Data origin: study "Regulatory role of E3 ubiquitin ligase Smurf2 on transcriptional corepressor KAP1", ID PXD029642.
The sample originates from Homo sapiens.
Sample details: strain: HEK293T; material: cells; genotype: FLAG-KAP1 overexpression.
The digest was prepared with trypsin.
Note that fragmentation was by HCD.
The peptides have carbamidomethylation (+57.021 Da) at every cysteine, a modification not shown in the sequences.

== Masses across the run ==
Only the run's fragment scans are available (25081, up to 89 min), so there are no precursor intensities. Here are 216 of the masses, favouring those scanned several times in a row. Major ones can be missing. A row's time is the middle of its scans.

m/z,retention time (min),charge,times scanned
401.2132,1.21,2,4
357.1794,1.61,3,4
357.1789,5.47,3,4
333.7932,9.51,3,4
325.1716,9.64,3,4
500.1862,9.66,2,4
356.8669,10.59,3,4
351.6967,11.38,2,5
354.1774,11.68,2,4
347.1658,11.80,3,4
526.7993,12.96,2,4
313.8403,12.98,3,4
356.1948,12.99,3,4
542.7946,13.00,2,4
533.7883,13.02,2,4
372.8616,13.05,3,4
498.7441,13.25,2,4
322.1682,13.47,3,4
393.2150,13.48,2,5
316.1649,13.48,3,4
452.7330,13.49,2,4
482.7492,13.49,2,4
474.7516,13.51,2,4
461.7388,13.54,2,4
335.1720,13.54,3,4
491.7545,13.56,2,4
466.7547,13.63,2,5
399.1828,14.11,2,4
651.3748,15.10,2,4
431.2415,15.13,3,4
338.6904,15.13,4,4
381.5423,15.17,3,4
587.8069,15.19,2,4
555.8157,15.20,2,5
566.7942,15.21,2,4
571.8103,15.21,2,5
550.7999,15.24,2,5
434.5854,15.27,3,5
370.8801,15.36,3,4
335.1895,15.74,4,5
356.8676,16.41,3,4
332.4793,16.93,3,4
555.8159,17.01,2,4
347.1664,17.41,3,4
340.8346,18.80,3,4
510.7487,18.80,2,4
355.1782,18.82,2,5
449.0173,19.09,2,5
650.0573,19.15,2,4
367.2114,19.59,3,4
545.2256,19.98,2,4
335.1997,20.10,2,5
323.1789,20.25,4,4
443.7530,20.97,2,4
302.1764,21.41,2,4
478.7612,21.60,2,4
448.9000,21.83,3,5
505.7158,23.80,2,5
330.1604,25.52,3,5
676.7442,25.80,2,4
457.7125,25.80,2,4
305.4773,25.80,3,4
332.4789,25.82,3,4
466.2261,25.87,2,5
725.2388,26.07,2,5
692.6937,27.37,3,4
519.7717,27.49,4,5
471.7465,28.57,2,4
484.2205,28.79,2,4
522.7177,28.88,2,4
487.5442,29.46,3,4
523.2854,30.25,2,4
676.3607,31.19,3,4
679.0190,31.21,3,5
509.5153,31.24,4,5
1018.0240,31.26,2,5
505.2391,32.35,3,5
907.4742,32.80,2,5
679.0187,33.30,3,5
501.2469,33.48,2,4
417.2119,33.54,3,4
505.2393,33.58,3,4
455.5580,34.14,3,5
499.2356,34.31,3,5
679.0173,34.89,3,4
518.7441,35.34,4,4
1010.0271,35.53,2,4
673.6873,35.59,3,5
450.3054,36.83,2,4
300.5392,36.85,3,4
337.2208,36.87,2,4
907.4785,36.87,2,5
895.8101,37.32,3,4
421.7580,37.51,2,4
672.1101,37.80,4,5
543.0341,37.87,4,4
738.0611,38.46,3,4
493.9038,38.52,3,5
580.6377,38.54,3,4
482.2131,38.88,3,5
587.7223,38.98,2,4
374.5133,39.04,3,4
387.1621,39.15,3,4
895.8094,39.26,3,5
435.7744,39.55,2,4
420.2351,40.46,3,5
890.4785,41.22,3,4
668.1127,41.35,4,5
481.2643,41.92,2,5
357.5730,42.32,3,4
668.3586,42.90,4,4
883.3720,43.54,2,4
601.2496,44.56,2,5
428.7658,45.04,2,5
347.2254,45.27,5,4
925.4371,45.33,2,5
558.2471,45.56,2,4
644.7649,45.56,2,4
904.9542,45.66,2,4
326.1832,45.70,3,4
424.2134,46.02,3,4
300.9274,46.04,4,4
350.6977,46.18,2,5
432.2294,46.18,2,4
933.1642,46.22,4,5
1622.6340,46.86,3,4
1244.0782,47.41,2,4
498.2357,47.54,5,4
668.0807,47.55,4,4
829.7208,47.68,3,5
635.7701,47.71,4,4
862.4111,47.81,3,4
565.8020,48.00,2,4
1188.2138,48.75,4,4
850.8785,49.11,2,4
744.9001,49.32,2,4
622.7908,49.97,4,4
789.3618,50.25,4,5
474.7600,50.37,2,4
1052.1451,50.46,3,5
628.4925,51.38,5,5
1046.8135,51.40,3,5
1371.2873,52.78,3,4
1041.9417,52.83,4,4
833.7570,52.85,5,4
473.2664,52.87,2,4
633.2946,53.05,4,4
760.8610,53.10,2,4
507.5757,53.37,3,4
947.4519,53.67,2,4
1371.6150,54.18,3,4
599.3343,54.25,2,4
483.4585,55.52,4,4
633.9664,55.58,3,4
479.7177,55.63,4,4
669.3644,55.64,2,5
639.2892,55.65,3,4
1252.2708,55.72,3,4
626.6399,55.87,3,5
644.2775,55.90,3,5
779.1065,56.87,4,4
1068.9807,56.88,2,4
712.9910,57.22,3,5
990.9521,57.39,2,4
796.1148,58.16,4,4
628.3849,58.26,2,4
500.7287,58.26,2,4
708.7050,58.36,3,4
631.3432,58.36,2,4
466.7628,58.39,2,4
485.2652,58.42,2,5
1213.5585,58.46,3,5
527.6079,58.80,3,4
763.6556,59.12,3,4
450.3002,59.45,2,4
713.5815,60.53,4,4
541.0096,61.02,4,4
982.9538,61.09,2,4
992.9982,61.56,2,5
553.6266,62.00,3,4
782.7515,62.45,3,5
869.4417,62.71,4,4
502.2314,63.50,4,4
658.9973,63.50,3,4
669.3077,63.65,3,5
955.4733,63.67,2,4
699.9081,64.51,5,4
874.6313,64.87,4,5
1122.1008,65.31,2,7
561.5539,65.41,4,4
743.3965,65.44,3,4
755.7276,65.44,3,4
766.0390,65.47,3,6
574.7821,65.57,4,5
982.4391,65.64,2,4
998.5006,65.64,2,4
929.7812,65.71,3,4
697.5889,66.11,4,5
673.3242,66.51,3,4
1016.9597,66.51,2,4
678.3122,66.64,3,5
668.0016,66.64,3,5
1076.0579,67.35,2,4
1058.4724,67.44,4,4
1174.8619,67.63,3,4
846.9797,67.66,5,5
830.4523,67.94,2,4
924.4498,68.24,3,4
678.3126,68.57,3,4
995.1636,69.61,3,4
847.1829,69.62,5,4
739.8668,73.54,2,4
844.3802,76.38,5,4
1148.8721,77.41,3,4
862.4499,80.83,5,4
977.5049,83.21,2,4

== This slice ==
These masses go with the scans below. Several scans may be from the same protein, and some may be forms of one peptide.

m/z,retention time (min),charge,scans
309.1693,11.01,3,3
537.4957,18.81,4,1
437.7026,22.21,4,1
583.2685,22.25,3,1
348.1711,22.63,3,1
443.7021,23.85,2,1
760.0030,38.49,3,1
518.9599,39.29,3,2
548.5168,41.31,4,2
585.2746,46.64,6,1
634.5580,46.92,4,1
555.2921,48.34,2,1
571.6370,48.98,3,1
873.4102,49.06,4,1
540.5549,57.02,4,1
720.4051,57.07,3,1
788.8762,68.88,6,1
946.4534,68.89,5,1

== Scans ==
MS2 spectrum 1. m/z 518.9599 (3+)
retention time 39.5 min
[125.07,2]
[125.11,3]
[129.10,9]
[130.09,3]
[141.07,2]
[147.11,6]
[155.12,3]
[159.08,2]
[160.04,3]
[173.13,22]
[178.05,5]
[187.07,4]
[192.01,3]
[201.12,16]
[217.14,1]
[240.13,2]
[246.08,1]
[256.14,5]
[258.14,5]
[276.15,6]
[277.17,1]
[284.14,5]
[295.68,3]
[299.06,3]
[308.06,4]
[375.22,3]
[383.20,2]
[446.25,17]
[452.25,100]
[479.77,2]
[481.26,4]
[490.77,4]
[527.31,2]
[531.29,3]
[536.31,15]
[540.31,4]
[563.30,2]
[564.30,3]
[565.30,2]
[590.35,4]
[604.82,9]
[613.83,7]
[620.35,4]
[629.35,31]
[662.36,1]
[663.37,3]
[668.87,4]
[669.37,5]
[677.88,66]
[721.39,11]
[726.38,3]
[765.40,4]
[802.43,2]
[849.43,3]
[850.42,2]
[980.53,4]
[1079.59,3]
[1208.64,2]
Top hit: LSPWIRPDSKVEK
Match probability: 0.99
From: Protein arginine N-methyltransferase 5 (PRMT5, O14744)
Annotated peaks: 147.11 (y1 +K), 276.15 (y2 +E), 375.22 (y3 +V), 590.35 (y5 +SK), 295.68 (y5++), 802.43 (y7 +PD), 479.77 (y8++ +R), 536.31 (y9++ +I), 629.35 (y10++ +W), 677.88 (y11++ +P), 452.25 (y11+++), 721.39 (y12++ +S), 481.26 (y12+++), 201.12 (b2 +LS), 129.10 (y1-H2O), 130.09 (y1-NH3), 258.14 (y2-H2O), 527.31 (y9-H2O++), 620.35 (y10-H2O++), 668.87 (y11-H2O++), 669.37 (y11-NH3++), 173.13 (a2), 256.14 (PW-CO internal), 284.14 (PW internal), 765.40 (PWIRPD internal)

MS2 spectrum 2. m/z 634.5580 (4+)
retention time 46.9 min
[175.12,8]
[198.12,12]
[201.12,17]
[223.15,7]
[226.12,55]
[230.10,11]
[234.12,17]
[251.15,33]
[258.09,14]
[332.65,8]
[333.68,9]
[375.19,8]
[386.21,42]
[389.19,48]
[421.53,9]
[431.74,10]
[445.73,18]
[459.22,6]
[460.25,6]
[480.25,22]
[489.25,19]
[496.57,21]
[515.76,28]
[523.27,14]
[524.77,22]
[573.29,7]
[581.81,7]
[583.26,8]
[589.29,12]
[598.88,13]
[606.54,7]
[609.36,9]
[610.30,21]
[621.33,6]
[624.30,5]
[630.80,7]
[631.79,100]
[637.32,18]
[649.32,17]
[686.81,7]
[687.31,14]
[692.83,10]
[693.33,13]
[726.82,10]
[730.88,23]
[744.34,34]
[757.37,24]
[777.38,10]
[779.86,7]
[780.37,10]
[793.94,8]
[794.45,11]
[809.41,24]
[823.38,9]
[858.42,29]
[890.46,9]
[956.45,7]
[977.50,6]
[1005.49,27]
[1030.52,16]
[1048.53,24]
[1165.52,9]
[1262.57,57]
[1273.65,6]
Top hit: LHNFHQLSAPQPCFTFSHPNR
Match probability: 0.99
From: Protein arginine N-methyltransferase 5 (PRMT5, O14744)
Annotated peaks: 175.12 (y1 +R), 386.21 (y3 +PN), 523.27 (y4 +H), 610.30 (y5 +S), 757.37 (y6 +F), 858.42 (y7 +T), 1005.49 (y8 +F), 1165.52 (y9 +C), 583.26 (y9++), 1262.57 (y10 +P), 631.79 (y10++), 421.53 (y10+++), 744.34 (y12++ +PQ), 496.57 (y12+++), 779.86 (y13++ +A), 823.38 (y14++ +S), 251.15 (b2 +LH), 649.32 (b5 +NFH), 777.38 (b6 +Q), 389.19 (b6++), 890.46 (b7 +L), 445.73 (b7++), 977.50 (b8 +S), 489.25 (b8++), 1048.53 (b9 +A), 524.77 (b9++), 573.29 (b10++ +P), 1273.65 (b11 +Q), 637.32 (b11++), 686.81 (y11-H2O++), 687.31 (y11-NH3++), 480.25 (b8-H2O++), 1030.52 (b9-H2O), 515.76 (b9-H2O++), 223.15 (a2), 621.33 (a5), 198.12 (PQ-CO internal), 201.12 (LS internal), 226.12 (PQ internal), 230.10 (PC-CO internal), 258.09 (PC internal), 780.37 (y13++ 13C)

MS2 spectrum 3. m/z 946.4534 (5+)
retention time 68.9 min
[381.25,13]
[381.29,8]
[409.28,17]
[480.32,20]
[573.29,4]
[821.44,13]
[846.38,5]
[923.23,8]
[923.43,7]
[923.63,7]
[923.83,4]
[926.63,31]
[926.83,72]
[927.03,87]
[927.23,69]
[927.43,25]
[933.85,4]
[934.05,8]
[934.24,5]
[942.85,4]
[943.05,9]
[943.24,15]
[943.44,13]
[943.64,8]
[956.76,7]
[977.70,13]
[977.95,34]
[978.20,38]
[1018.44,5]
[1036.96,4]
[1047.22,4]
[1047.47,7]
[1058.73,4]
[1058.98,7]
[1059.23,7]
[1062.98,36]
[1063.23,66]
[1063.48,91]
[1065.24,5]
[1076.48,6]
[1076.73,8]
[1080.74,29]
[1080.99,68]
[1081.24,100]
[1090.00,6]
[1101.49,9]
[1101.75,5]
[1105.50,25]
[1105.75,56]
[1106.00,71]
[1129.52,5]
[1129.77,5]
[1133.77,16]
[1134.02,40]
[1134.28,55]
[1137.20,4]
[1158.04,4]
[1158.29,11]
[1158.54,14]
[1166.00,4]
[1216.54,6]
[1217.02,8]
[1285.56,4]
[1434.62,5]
Top hit: VPLVAPEDLRDDIIENAPTTHTEEYSGEEKTWM(ox)WWHNFR
Match probability: 0.90
From: Protein arginine N-methyltransferase 5 (PRMT5, O14744)
Annotated peaks: 573.29 (y4), 1036.96 (y15++), 1101.49 (y16++ +E), 1166.00 (y17++ +E), 1216.54 (y18++ +T), 1434.62 (y22++), 956.76 (y22+++), 1018.44 (y24+++ +NA), 926.63 (y38^5), 409.28 (b4), 480.32 (b5 +A), 821.44 (b8 +PED), 381.29 (a4), 942.85 (p-H2O^5), 943.05 (p-NH3^5), 926.83 (y38^5 13C), 927.03 (y38^5 13C2), 927.23 (y38^5 13C3), 943.24 (p-NH3^5 13C), 943.44 (p-NH3^5 13C2), 943.64 (p-NH3^5 13C3)

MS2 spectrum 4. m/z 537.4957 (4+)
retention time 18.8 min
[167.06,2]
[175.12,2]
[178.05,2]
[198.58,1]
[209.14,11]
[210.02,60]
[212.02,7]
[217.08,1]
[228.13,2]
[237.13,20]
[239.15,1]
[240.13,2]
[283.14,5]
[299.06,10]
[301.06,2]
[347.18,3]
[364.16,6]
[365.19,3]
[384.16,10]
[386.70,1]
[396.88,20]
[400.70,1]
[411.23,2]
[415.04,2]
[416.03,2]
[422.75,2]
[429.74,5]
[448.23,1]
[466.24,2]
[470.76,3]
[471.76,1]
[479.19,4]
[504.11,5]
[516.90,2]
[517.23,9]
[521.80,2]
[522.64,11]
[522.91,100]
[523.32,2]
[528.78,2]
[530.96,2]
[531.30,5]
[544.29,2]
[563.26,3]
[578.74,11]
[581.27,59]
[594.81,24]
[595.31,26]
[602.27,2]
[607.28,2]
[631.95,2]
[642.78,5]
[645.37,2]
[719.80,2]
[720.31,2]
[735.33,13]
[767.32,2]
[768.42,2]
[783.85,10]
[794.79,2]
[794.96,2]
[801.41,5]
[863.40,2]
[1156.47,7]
Top hit: HVQTDPGQKPYECKDCGK
Match probability: 0.99
From: Zinc finger protein 778 (ZNF778, Q96MU6)
Annotated peaks: 364.16 (y3 +CGK), 479.19 (y4 +D), 607.28 (y5 +K), 767.32 (y6 +C), 384.16 (y6++), 1156.47 (y9 +PYE), 578.74 (y9++), 642.78 (y10++ +K), 783.85 (y13++ +PGQ), 522.91 (y13+++), 237.13 (b2 +HV), 365.19 (b3 +Q), 466.24 (b4 +T), 581.27 (b5 +D), 735.33 (b7 +PG), 863.40 (b8 +Q), 347.18 (b3-H2O), 448.23 (b4-H2O), 563.26 (b5-H2O), 209.14 (a2), 217.08 (TD internal), 228.13 (VQ internal), 283.14 (PGQ internal), 411.23 (PGQK internal)

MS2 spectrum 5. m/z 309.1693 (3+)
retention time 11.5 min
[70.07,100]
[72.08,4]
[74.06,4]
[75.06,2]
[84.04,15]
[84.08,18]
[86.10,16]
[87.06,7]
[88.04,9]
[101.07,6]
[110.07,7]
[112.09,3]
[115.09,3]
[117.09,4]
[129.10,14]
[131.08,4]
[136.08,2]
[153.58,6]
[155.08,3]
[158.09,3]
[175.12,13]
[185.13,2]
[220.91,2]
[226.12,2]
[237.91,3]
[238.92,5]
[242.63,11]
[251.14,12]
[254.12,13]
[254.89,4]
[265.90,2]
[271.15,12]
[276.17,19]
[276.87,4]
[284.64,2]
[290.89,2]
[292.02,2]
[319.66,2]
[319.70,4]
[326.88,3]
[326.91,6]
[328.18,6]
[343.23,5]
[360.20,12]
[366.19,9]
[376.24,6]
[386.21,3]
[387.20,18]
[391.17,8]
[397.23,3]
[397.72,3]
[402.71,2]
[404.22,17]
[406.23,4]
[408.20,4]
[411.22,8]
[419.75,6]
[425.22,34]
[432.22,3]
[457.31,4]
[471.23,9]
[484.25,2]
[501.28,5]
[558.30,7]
Top hit: NRPGPQTR
Match probability: 0.99
From: Protein arginine N-methyltransferase 5 (PRMT5, O14744)
Annotated peaks: 175.12 (y1 +R), 276.17 (y2 +T), 404.22 (y3 +Q), 501.28 (y4 +P), 251.14 (y4++), 558.30 (y5 +G), 328.18 (y6++ +P), 406.23 (y7++ +R), 271.15 (b2 +NR), 425.22 (b4 +PG), 158.09 (y1-NH3), 386.21 (y3-H2O), 387.20 (y3-NH3), 484.25 (y4-NH3), 242.63 (y4-NH3++), 319.66 (y6-NH3++), 397.23 (y7-H2O++), 397.72 (y7-NH3++), 254.12 (b2-NH3), 408.20 (b4-NH3), 87.06 (a1), 155.08 (PG internal), 226.12 (PQ internal), 70.07 (P immonium), 74.06 (T immonium), 84.04 (Q-NH3 immonium), 101.07 (Q immonium), 112.09 (R-NH3 immonium)

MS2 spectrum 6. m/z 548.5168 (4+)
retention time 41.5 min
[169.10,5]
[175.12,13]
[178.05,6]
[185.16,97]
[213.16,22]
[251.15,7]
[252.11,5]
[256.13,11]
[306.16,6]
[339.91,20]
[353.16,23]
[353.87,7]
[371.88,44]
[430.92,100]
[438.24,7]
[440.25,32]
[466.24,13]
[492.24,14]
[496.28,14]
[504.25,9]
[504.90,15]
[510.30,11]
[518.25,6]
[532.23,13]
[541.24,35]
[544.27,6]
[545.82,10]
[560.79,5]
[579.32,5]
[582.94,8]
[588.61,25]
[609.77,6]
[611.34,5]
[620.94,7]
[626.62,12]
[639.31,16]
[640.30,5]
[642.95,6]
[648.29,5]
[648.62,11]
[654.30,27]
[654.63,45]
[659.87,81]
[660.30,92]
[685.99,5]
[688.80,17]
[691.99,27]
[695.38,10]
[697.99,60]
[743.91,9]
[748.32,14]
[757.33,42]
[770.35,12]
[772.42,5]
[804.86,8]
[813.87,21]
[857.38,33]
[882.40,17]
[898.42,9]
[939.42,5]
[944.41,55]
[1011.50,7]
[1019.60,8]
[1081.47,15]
Top hit: VLTNHIHTGHHSSMFWMR
Match probability: 0.99
From: Protein arginine N-methyltransferase 5 (PRMT5, O14744)
Annotated peaks: 175.12 (y1 +R), 306.16 (y2 +M), 492.24 (y3 +W), 639.31 (y4 +F), 770.35 (y5 +M), 857.38 (y6 +S), 944.41 (y7 +S), 1081.47 (y8 +H), 541.24 (y8++), 609.77 (y9++ +H), 688.80 (y11++ +TG), 757.33 (y12++ +H), 813.87 (y13++ +I), 882.40 (y14++ +H), 588.61 (y14+++), 939.42 (y15++ +N), 626.62 (y15+++), 660.30 (y16+++ +T), 697.99 (y17+++ +L), 213.16 (b2 +VL), 532.23 (y8-H2O++), 748.32 (y12-H2O++), 804.86 (y13-H2O++), 185.16 (a2), 251.15 (HI internal), 252.11 (NH internal), 353.16 (TNH internal), 466.24 (LTNH internal)

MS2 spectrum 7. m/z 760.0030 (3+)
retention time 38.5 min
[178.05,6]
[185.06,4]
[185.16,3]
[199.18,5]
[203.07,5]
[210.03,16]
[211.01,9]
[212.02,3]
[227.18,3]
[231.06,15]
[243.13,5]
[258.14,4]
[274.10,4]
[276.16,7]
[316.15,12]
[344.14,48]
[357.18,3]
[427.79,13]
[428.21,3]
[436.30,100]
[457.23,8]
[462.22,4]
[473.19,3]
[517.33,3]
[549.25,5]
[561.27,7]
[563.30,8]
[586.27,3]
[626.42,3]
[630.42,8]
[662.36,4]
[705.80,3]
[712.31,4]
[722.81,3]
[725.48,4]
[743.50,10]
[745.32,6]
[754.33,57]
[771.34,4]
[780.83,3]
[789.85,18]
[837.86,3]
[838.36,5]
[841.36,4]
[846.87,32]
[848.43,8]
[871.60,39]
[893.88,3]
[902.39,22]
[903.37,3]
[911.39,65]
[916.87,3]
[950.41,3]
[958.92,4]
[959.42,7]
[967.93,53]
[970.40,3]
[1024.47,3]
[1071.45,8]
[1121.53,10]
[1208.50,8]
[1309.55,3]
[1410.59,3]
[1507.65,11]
Top hit: DDIIENAPTTHTEEYSGEEK
Match probability: 0.99
From: Protein arginine N-methyltransferase 5 (PRMT5, O14744)
Annotated peaks: 276.16 (y2 +EK), 462.22 (y4 +GE), 549.25 (y5 +S), 712.31 (y6 +Y), 841.36 (y7 +E), 970.40 (y8 +E), 1071.45 (y9 +T), 1208.50 (y10 +H), 1309.55 (y11 +T), 1410.59 (y12 +T), 705.80 (y12++), 1507.65 (y13 +P), 754.33 (y13++), 789.85 (y14++ +A), 846.87 (y15++ +N), 911.39 (y16++ +E), 967.93 (y17++ +I), 1024.47 (y18++ +I), 231.06 (b2 +DD), 344.14 (b3 +I), 457.23 (b4 +I), 586.27 (b5 +E), 771.34 (b7 +NA), 258.14 (y2-H2O), 745.32 (y13-H2O++), 837.86 (y15-H2O++), 838.36 (y15-NH3++), 902.39 (y16-H2O++), 958.92 (y17-H2O++), 959.42 (y17-NH3++), 203.07 (a2), 316.15 (a3), 199.18 (II-CO internal), 227.18 (II internal), 243.13 (IE internal), 274.10 (SGE internal), 357.18 (IEN internal), 428.21 (IENA internal)

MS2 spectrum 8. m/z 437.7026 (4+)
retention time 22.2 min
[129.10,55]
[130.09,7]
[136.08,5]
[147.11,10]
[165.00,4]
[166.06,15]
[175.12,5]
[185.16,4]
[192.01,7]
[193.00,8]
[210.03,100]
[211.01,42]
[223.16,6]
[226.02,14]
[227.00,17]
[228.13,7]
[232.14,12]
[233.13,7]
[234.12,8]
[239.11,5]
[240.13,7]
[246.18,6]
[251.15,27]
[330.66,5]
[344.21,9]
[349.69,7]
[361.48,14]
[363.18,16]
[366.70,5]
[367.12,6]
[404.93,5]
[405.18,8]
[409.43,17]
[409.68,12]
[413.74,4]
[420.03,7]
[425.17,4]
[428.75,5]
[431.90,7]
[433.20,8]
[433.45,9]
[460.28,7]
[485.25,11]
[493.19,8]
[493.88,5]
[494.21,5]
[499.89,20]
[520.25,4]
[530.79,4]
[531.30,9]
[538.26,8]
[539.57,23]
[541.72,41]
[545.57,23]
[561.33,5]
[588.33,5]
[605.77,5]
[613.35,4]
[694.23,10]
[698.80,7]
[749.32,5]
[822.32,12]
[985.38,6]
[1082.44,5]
Top hit: IHTGEKPFACNECGK
Match probability: 0.99
From: Zinc finger protein 527 (ZNF527, Q8NB42)
Annotated peaks: 147.11 (y1 +K), 985.38 (y8), 493.19 (y8++), 1082.44 (y9 +P), 541.72 (y9++), 605.77 (y10++ +K), 698.80 (y12++ +GE), 749.32 (y13++ +T), 499.89 (y13+++), 545.57 (y14+++ +H), 409.43 (y14++++), 251.15 (b2 +IH), 538.26 (b5 +TGE), 129.10 (y1-H2O), 130.09 (y1-NH3), 520.25 (b5-H2O), 223.16 (a2), 433.20 (p-H2O++++), 409.68 (y14++++ 13C), 433.45 (p-H2O++++ 13C)

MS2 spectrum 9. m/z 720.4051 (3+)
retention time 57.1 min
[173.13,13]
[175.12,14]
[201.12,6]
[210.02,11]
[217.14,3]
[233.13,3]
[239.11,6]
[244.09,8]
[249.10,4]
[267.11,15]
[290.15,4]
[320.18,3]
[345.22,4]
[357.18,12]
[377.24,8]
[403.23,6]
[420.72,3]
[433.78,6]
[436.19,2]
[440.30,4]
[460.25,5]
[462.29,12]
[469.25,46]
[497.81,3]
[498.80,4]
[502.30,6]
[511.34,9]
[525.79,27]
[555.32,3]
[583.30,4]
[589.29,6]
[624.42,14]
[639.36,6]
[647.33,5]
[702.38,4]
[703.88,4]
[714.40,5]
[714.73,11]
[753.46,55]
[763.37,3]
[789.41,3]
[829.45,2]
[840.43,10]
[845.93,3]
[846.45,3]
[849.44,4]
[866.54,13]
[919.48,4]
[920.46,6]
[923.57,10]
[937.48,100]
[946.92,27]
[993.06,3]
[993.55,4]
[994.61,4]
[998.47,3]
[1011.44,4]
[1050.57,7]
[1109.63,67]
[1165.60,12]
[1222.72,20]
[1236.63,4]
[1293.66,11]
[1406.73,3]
Top hit: RIAVALEIGADLPSNHVIDR
Match probability: 0.99
From: Protein arginine N-methyltransferase 5 (PRMT5, O14744)
Annotated peaks: 175.12 (y1 +R), 290.15 (y2 +D), 403.23 (y3 +I), 502.30 (y4 +V), 639.36 (y5 +H), 320.18 (y5++), 840.43 (y7 +SN), 420.72 (y7++), 937.48 (y8 +P), 469.25 (y8++), 1050.57 (y9 +L), 525.79 (y9++), 1165.60 (y10 +D), 583.30 (y10++), 1236.63 (y11 +A), 1293.66 (y12 +G), 647.33 (y12++), 1406.73 (y13 +I), 703.88 (y13++), 440.30 (b4), 511.34 (b5 +A), 624.42 (b6 +L), 753.46 (b7 +E), 377.24 (b7++), 866.54 (b8 +I), 433.78 (b8++), 923.57 (b9 +G), 462.29 (b9++), 994.61 (b10 +A), 497.81 (b10++), 1109.63 (b11 +D), 555.32 (b11++), 1222.72 (b12 +L), 829.45 (b16++), 919.48 (y8-H2O), 920.46 (y8-NH3), 714.40 (p-H2O+++), 714.73 (p-NH3+++), 244.09 (GAD internal), 357.18 (IGAD internal), 436.19 (PSNH internal)

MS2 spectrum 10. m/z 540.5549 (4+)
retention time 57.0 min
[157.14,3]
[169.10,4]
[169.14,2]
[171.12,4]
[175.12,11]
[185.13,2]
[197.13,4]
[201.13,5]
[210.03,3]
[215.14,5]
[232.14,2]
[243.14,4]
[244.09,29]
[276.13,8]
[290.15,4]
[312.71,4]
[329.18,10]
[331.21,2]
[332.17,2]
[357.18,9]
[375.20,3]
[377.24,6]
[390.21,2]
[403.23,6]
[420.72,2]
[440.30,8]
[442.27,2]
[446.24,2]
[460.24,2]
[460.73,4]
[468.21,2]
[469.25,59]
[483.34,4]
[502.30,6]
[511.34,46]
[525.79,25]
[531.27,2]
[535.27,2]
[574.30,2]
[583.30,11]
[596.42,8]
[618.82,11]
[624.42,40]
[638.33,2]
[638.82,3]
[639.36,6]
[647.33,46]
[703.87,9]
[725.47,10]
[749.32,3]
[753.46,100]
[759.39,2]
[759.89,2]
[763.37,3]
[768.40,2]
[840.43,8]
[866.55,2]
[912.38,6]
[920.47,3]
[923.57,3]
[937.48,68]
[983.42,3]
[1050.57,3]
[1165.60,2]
Same neutral mass as scan 9, at another charge and at about the same time. Shared peaks include that scan's y8, y8++, y9, y9++, y10, y10++, y12++ and y13++.
Top hit: RIAVALEIGADLPSNHVIDR
Match probability: 0.99
From: Protein arginine N-methyltransferase 5 (PRMT5, O14744)
Annotated peaks: 290.15 (y2 +DR), 403.23 (y3 +I), 502.30 (y4 +V), 639.36 (y5 +H), 840.43 (y7 +SN), 420.72 (y7++), 937.48 (y8 +P), 469.25 (y8++), 1050.57 (y9 +L), 525.79 (y9++), 1165.60 (y10 +D), 583.30 (y10++), 618.82 (y11++ +A), 647.33 (y12++ +G), 703.87 (y13++ +I), 768.40 (y14++ +E), 171.12 (b3++ +RIA), 440.30 (b4 +V), 511.34 (b5 +A), 624.42 (b6 +L), 312.71 (b6++), 753.46 (b7 +E), 377.24 (b7++), 866.55 (b8 +I), 923.57 (b9 +G), 243.14 (y4-NH3++), 460.24 (y8-H2O++), 460.73 (y8-NH3++), 574.30 (y10-H2O++), 638.33 (y12-H2O++), 638.82 (y12-NH3++), 759.39 (y14-H2O++), 483.34 (a5), 596.42 (a6), 725.47 (a7), 244.09 (GAD internal), 357.18 (IGAD internal), 759.89 (y14-H2O++ 13C)

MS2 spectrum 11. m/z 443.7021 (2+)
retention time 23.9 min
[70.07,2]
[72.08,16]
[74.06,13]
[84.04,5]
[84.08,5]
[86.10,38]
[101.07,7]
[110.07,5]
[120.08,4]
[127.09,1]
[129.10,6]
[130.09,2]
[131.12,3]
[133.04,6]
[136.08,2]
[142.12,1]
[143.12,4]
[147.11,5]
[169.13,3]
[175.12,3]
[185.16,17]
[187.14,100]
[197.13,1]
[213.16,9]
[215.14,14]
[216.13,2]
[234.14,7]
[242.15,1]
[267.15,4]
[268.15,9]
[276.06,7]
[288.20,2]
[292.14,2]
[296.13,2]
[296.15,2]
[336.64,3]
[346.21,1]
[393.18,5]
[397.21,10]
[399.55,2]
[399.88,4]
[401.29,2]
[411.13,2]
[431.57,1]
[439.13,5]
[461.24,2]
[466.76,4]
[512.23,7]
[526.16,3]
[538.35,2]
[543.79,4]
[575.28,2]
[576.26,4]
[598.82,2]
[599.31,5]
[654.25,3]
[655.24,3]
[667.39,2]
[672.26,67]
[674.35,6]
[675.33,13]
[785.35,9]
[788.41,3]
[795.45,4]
Top hit: TLCDYSK
Match probability: 0.99
From: Protein arginine N-methyltransferase 5 (PRMT5, O14744)
Annotated peaks: 147.11 (y1 +K), 234.14 (y2 +S), 397.21 (y3 +Y), 512.23 (y4 +D), 672.26 (y5 +C), 336.64 (y5++), 785.35 (y6 +L), 393.18 (y6++), 215.14 (b2 +TL), 129.10 (y1-H2O), 130.09 (y1-NH3), 216.13 (y2-H2O), 654.25 (y5-H2O), 655.24 (y5-NH3), 197.13 (b2-H2O), 74.06 (a1), 187.14 (a2), 276.06 (CD internal), 439.13 (CDY internal), 526.16 (CDYS internal), 84.08 (K-NH3 immonium), 86.10 (L/I immonium), 133.04 (C(cam) immonium), 136.08 (Y immonium)

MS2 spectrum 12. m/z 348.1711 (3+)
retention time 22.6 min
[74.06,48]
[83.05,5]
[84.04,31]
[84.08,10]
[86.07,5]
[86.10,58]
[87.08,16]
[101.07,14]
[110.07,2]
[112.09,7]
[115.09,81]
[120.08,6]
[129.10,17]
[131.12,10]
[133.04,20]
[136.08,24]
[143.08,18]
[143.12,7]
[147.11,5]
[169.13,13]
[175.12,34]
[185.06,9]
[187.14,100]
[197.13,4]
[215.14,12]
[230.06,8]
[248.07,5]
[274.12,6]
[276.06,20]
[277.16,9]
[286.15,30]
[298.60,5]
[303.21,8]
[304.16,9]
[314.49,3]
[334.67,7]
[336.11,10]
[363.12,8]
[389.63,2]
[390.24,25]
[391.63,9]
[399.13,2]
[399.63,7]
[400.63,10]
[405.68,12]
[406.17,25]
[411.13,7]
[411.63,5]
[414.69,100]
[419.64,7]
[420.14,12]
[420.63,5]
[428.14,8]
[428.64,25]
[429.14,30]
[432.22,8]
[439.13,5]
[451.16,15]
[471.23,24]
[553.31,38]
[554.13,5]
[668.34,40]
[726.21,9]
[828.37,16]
Compared with scan 11, this peptide measures about 156.10 Da heavier. Recurring here: scan 11's b2. Shifted by that mass: that scan's y1 to 303.21 (y2 here), y2 to 390.24 (y3 here), y3 to 553.31 (y4 here), y4 to 668.34 (y5 here), y5 to 828.37 (y6 here).
Top hit: TLCDYSKR
Match probability: 0.99
From: Protein arginine N-methyltransferase 5 (PRMT5, O14744)
Annotated peaks: 175.12 (y1 +R), 303.21 (y2 +K), 390.24 (y3 +S), 553.31 (y4 +Y), 277.16 (y4++), 668.34 (y5 +D), 334.67 (y5++), 828.37 (y6 +C), 414.69 (y6++), 471.23 (y7++ +L), 314.49 (y7+++), 215.14 (b2 +TL), 405.68 (y6-H2O++), 406.17 (y6-NH3++), 197.13 (b2-H2O), 74.06 (a1), 187.14 (a2), 248.07 (CD-CO internal), 274.12 (LC internal), 276.06 (CD internal), 439.13 (CDY internal), 84.08 (K-NH3 immonium), 86.10 (L/I immonium), 112.09 (R-NH3 immonium), 133.04 (C(cam) immonium), 136.08 (Y immonium)

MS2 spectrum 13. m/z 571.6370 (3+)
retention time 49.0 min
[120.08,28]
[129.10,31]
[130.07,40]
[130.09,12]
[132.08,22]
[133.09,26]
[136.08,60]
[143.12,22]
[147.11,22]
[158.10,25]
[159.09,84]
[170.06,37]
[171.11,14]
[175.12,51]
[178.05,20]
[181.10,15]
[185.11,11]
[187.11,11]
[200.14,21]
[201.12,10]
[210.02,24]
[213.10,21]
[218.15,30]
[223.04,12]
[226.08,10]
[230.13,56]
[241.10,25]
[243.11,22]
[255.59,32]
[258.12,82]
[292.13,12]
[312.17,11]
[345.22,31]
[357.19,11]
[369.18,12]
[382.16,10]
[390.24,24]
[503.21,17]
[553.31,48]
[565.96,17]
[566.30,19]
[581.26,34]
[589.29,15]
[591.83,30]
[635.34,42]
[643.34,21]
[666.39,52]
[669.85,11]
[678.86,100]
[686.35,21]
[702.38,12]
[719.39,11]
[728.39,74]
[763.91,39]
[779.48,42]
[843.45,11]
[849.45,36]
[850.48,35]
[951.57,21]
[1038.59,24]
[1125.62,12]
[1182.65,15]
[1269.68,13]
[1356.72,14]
Top hit: WAVSSGSSTALLYSKR
Match probability: 0.99
From: Transcription intermediary factor 1-alpha (TRIM24, O15164)
Annotated peaks: 175.12 (y1 +R), 390.24 (y3 +SK), 553.31 (y4 +Y), 666.39 (y5 +L), 779.48 (y6 +L), 951.57 (y8 +TA), 1038.59 (y9 +S), 1125.62 (y10 +S), 1182.65 (y11 +G), 591.83 (y11++), 1269.68 (y12 +S), 635.34 (y12++), 1356.72 (y13 +S), 678.86 (y13++), 728.39 (y14++ +V), 763.91 (y15++ +A), 258.12 (b2 +WA), 357.19 (b3 +V), 669.85 (y13-H2O++), 719.39 (y14-H2O++), 230.13 (a2), 565.96 (p-NH3+++), 143.12 (AV-CO internal), 171.11 (AV internal), 187.11 (VS internal), 136.08 (Y immonium), 159.09 (W immonium), 566.30 (p-NH3+++ 13C)

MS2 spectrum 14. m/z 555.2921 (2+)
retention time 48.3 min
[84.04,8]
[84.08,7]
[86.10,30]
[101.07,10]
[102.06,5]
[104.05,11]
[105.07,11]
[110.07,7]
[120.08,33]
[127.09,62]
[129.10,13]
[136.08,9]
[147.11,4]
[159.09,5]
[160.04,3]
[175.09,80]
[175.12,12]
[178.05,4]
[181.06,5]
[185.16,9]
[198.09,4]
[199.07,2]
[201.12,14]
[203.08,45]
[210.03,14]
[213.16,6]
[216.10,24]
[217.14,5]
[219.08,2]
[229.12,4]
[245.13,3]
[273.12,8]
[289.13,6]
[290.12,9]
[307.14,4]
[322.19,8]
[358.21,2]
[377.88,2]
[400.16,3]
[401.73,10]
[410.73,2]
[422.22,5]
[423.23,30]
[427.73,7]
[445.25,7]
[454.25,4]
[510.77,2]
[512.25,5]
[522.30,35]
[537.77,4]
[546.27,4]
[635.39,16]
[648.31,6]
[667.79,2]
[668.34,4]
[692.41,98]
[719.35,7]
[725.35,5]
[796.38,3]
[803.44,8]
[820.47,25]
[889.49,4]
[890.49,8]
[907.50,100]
Top hit: AMSQGLVTFR
Match probability: 0.99
From: Zinc finger protein 527 (ZNF527, Q8NB42)
Annotated peaks: 175.12 (y1 +R), 322.19 (y2 +F), 423.23 (y3 +T), 522.30 (y4 +V), 635.39 (y5 +L), 692.41 (y6 +G), 820.47 (y7 +Q), 410.73 (y7++), 907.50 (y8 +S), 454.25 (y8++), 203.08 (b2 +AM), 290.12 (b3 +S), 803.44 (y7-NH3), 401.73 (y7-H2O++), 889.49 (y8-H2O), 445.25 (y8-H2O++), 510.77 (y9-H2O++), 400.16 (b4-H2O), 175.09 (a2), 185.16 (LV-CO internal), 198.09 (SQ-H2O internal), 201.12 (VT internal), 213.16 (LV internal), 216.10 (SQ internal), 219.08 (MS internal), 273.12 (SQG internal), 84.04 (Q-NH3 immonium), 86.10 (L/I immonium), 101.07 (Q immonium), 104.05 (M immonium), 120.08 (F immonium)

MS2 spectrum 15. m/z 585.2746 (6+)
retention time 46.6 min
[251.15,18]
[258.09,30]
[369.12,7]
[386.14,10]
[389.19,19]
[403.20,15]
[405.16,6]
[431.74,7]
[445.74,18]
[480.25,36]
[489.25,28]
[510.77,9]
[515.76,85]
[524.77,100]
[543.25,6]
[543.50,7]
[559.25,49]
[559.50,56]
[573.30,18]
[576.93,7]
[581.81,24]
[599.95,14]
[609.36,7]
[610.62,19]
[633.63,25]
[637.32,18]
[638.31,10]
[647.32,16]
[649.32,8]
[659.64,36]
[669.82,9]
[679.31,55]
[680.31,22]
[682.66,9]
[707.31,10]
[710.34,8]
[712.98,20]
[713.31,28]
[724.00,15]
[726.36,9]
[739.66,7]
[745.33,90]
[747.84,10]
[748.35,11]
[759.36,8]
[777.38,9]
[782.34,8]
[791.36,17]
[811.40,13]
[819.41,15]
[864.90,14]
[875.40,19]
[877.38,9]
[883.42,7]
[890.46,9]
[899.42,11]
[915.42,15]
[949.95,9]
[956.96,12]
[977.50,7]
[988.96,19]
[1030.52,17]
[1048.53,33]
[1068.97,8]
Against scan 2, the neutral mass is about 971.40 Da heavier. Shared peaks include that scan's b7, b7++, b8, b8++, b9, b9++, b10++ and b11++. Moved by the same mass, divided by the ion's charge: scan 2's y9++ to 1068.97 (y17++ here), y10+++ to 745.33 (y18+++ here).
Top hit: LHNFHQLSAPQPCFTFSHPNRDPM(ox)IDNNR
Match probability: 0.99
From: Protein arginine N-methyltransferase 5 (PRMT5, O14744)
Annotated peaks: 403.20 (y3 +NNR), 875.40 (y7), 679.31 (y11++), 747.84 (y12++ +H), 791.36 (y13++ +S), 864.90 (y14++ +F), 576.93 (y14+++), 915.42 (y15++ +T), 610.62 (y15+++), 988.96 (y16++ +F), 659.64 (y16+++), 1068.97 (y17++ +C), 712.98 (y17+++), 745.33 (y18+++ +P), 251.15 (b2 +LH), 649.32 (b5 +NFH), 777.38 (b6 +Q), 389.19 (b6++), 890.46 (b7 +L), 445.74 (b7++), 977.50 (b8 +S), 489.25 (b8++), 1048.53 (b9 +A), 524.77 (b9++), 573.30 (b10++ +P), 637.32 (b11++ +Q), 811.40 (y7-CH4SO), 647.32 (y11-CH4SO++), 883.42 (y15-CH4SO++), 956.96 (y16-CH4SO++), 759.36 (b6-H2O), 480.25 (b8-H2O++), 1030.52 (b9-H2O), 515.76 (b9-H2O++), 258.09 (PC internal), 405.16 (PCF internal), 713.31 (y17+++ 13C), 748.35 (y12++ 13C)

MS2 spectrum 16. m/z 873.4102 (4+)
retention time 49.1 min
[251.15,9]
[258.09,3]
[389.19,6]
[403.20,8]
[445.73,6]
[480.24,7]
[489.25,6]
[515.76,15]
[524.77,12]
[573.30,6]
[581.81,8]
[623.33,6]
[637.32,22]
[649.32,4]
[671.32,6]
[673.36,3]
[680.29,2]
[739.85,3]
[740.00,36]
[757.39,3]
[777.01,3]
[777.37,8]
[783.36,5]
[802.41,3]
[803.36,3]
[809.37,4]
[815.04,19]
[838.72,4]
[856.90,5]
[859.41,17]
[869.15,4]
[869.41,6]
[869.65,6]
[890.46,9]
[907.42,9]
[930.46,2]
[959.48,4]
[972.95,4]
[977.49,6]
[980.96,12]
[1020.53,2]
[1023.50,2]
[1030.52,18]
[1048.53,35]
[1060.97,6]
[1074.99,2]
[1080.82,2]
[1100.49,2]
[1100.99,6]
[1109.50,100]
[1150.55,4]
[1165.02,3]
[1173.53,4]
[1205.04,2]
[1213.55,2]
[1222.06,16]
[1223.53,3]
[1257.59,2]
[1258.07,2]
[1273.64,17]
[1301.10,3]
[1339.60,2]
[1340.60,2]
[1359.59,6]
Compared with scan 15, this peptide measures about 15.99 Da lighter. The peaks in common include scan 15's b7++, b8, b8++, b9, b9++, b10++, b11++ and y3. Moved by the same mass, divided by the ion's charge: scan 15's y7 to 859.41, y11++ to 671.32, y12++ to 739.85, y13++ to 783.36, y14++ to 856.90.
Top hit: LHNFHQLSAPQPCFTFSHPNRDPMIDNNR
Match probability: 0.99
From: Protein arginine N-methyltransferase 5 (PRMT5, O14744)
Annotated peaks: 403.20 (y3 +NNR), 859.41 (y7), 671.32 (y11++), 739.85 (y12++ +H), 783.36 (y13++ +S), 856.90 (y14++ +F), 907.42 (y15++ +T), 980.96 (y16++ +F), 1060.97 (y17++ +C), 1109.50 (y18++ +P), 740.00 (y18+++), 1173.53 (y19++ +Q), 1222.06 (y20++ +P), 815.04 (y20+++), 838.72 (y21+++ +A), 1301.10 (y22++ +S), 1080.82 (y27+++), 251.15 (b2 +LH), 649.32 (b5 +NFH), 389.19 (b6++ +Q), 890.46 (b7 +L), 445.73 (b7++), 977.49 (b8 +S), 489.25 (b8++), 1048.53 (b9 +A), 524.77 (b9++), 573.30 (b10++ +P), 1273.64 (b11 +Q), 637.32 (b11++), 1100.49 (y18-H2O++), 1100.99 (y18-NH3++), 1165.02 (y19-NH3++), 1213.55 (y20-NH3++), 959.48 (b8-H2O), 480.24 (b8-H2O++), 1030.52 (b9-H2O), 515.76 (b9-H2O++), 1020.53 (a9), 869.15 (p-NH3++++), 258.09 (PC internal), 869.41 (p-NH3++++ 13C), 869.65 (p-NH3++++ 13C2)

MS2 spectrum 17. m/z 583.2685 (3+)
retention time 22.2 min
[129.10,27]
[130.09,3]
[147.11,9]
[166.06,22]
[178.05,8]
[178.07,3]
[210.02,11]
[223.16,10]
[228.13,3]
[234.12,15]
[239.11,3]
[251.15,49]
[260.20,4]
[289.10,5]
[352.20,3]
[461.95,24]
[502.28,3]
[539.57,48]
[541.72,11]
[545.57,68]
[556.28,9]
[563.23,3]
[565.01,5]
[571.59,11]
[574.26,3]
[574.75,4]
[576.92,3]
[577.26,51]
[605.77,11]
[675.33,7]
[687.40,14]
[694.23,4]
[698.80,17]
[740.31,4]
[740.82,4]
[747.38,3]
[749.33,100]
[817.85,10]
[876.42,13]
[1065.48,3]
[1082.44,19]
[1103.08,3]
The same neutral mass as scan 8, in a different charge state and at about the same time. Shared peaks include that scan's b2, y1, y9, y9++, y10++, y12++, y13++ and y14+++.
Top hit: IHTGEKPFACNECGK
Match probability: 0.90
From: Zinc finger protein 527 (ZNF527, Q8NB42)
Annotated peaks: 147.11 (y1 +K), 1082.44 (y9), 541.72 (y9++), 605.77 (y10++ +K), 698.80 (y12++ +GE), 749.33 (y13++ +T), 817.85 (y14++ +H), 545.57 (y14+++), 251.15 (b2 +IH), 352.20 (b3 +T), 129.10 (y1-H2O), 130.09 (y1-NH3), 740.31 (y13-H2O++), 740.82 (y13-NH3++), 223.16 (a2), 577.26 (p-H2O+++), 239.11 (HT internal)

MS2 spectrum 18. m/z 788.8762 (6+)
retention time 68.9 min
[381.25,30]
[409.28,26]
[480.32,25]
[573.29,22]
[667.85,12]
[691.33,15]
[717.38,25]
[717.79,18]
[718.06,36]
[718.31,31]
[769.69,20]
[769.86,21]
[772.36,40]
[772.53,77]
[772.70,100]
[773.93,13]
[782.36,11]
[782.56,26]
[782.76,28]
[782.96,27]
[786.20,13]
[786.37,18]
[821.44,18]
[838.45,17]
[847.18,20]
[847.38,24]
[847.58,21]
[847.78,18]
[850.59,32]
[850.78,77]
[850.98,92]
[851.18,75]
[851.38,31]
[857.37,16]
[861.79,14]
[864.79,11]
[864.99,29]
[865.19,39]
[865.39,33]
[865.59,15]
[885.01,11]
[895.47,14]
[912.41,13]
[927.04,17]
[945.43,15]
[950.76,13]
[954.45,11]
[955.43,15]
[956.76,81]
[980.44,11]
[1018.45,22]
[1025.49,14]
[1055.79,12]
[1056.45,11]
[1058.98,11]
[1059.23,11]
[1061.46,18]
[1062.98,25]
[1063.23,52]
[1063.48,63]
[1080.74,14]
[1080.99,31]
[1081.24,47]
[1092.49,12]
Same neutral mass as scan 3, at another charge and at about the same time. Recurring here: scan 3's b4, b5, b8, y4, y22+++ and y24+++.
Top hit: VPLVAPEDLRDDIIENAPTTHTEEYSGEEKTWM(ox)WWHNFR
Match probability: 0.90
From: Protein arginine N-methyltransferase 5 (PRMT5, O14744)
Annotated peaks: 573.29 (y4), 945.43 (y6 +WW), 1092.49 (y7 +M(ox)), 955.43 (y14++), 956.76 (y22+++), 980.44 (y23+++ +A), 1018.45 (y24+++ +N), 1061.46 (y25+++ +E), 772.36 (y38^6), 409.28 (b4), 480.32 (b5 +A), 821.44 (b8 +PED), 717.38 (b13++), 773.93 (b14++ +I), 838.45 (b15++ +E), 895.47 (b16++ +N), 772.53 (y38^6 13C), 772.70 (y38^6 13C2)

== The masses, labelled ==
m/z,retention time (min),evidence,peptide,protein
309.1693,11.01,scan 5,NRPGPQTR,PRMT5
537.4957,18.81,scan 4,HVQTDPGQKPYECKDCGK,ZNF778
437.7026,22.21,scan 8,IHTGEKPFACNECGK,ZNF527
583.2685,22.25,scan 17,IHTGEKPFACNECGK,ZNF527
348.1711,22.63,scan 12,TLCDYSKR,PRMT5
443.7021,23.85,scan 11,TLCDYSK,PRMT5
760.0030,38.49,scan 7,DDIIENAPTTHTEEYSGEEK,PRMT5
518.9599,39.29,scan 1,LSPWIRPDSKVEK,PRMT5
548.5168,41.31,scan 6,VLTNHIHTGHHSSMFWMR,PRMT5
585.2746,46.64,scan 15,LHNFHQLSAPQPCFTFSHPNRDPM(ox)IDNNR,PRMT5
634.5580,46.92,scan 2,LHNFHQLSAPQPCFTFSHPNR,PRMT5
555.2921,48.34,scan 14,AMSQGLVTFR,ZNF527
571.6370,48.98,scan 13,WAVSSGSSTALLYSKR,TRIM24
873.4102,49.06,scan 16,LHNFHQLSAPQPCFTFSHPNRDPMIDNNR,PRMT5
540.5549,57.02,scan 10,RIAVALEIGADLPSNHVIDR,PRMT5
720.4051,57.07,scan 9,RIAVALEIGADLPSNHVIDR,PRMT5
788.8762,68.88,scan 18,VPLVAPEDLRDDIIENAPTTHTEEYSGEEKTWM(ox)WWHNFR,PRMT5
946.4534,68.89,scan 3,VPLVAPEDLRDDIIENAPTTHTEEYSGEEKTWM(ox)WWHNFR,PRMT5

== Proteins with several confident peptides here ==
- Scans 1, 2, 3, 5, 6, 7, 9, 10, 11, 12, 15, 16 and 18: 10 peptides of Protein arginine N-methyltransferase 5 (PRMT5, O14744). These scans cover residues 61-68, 86-98, 137-220 and 506-534 of its 637 residues.
- Scans 8, 14 and 17: 2 peptides of Zinc finger protein 527 (ZNF527, Q8NB42). These scans cover residues 8-17 and 351-365 of its 609 residues.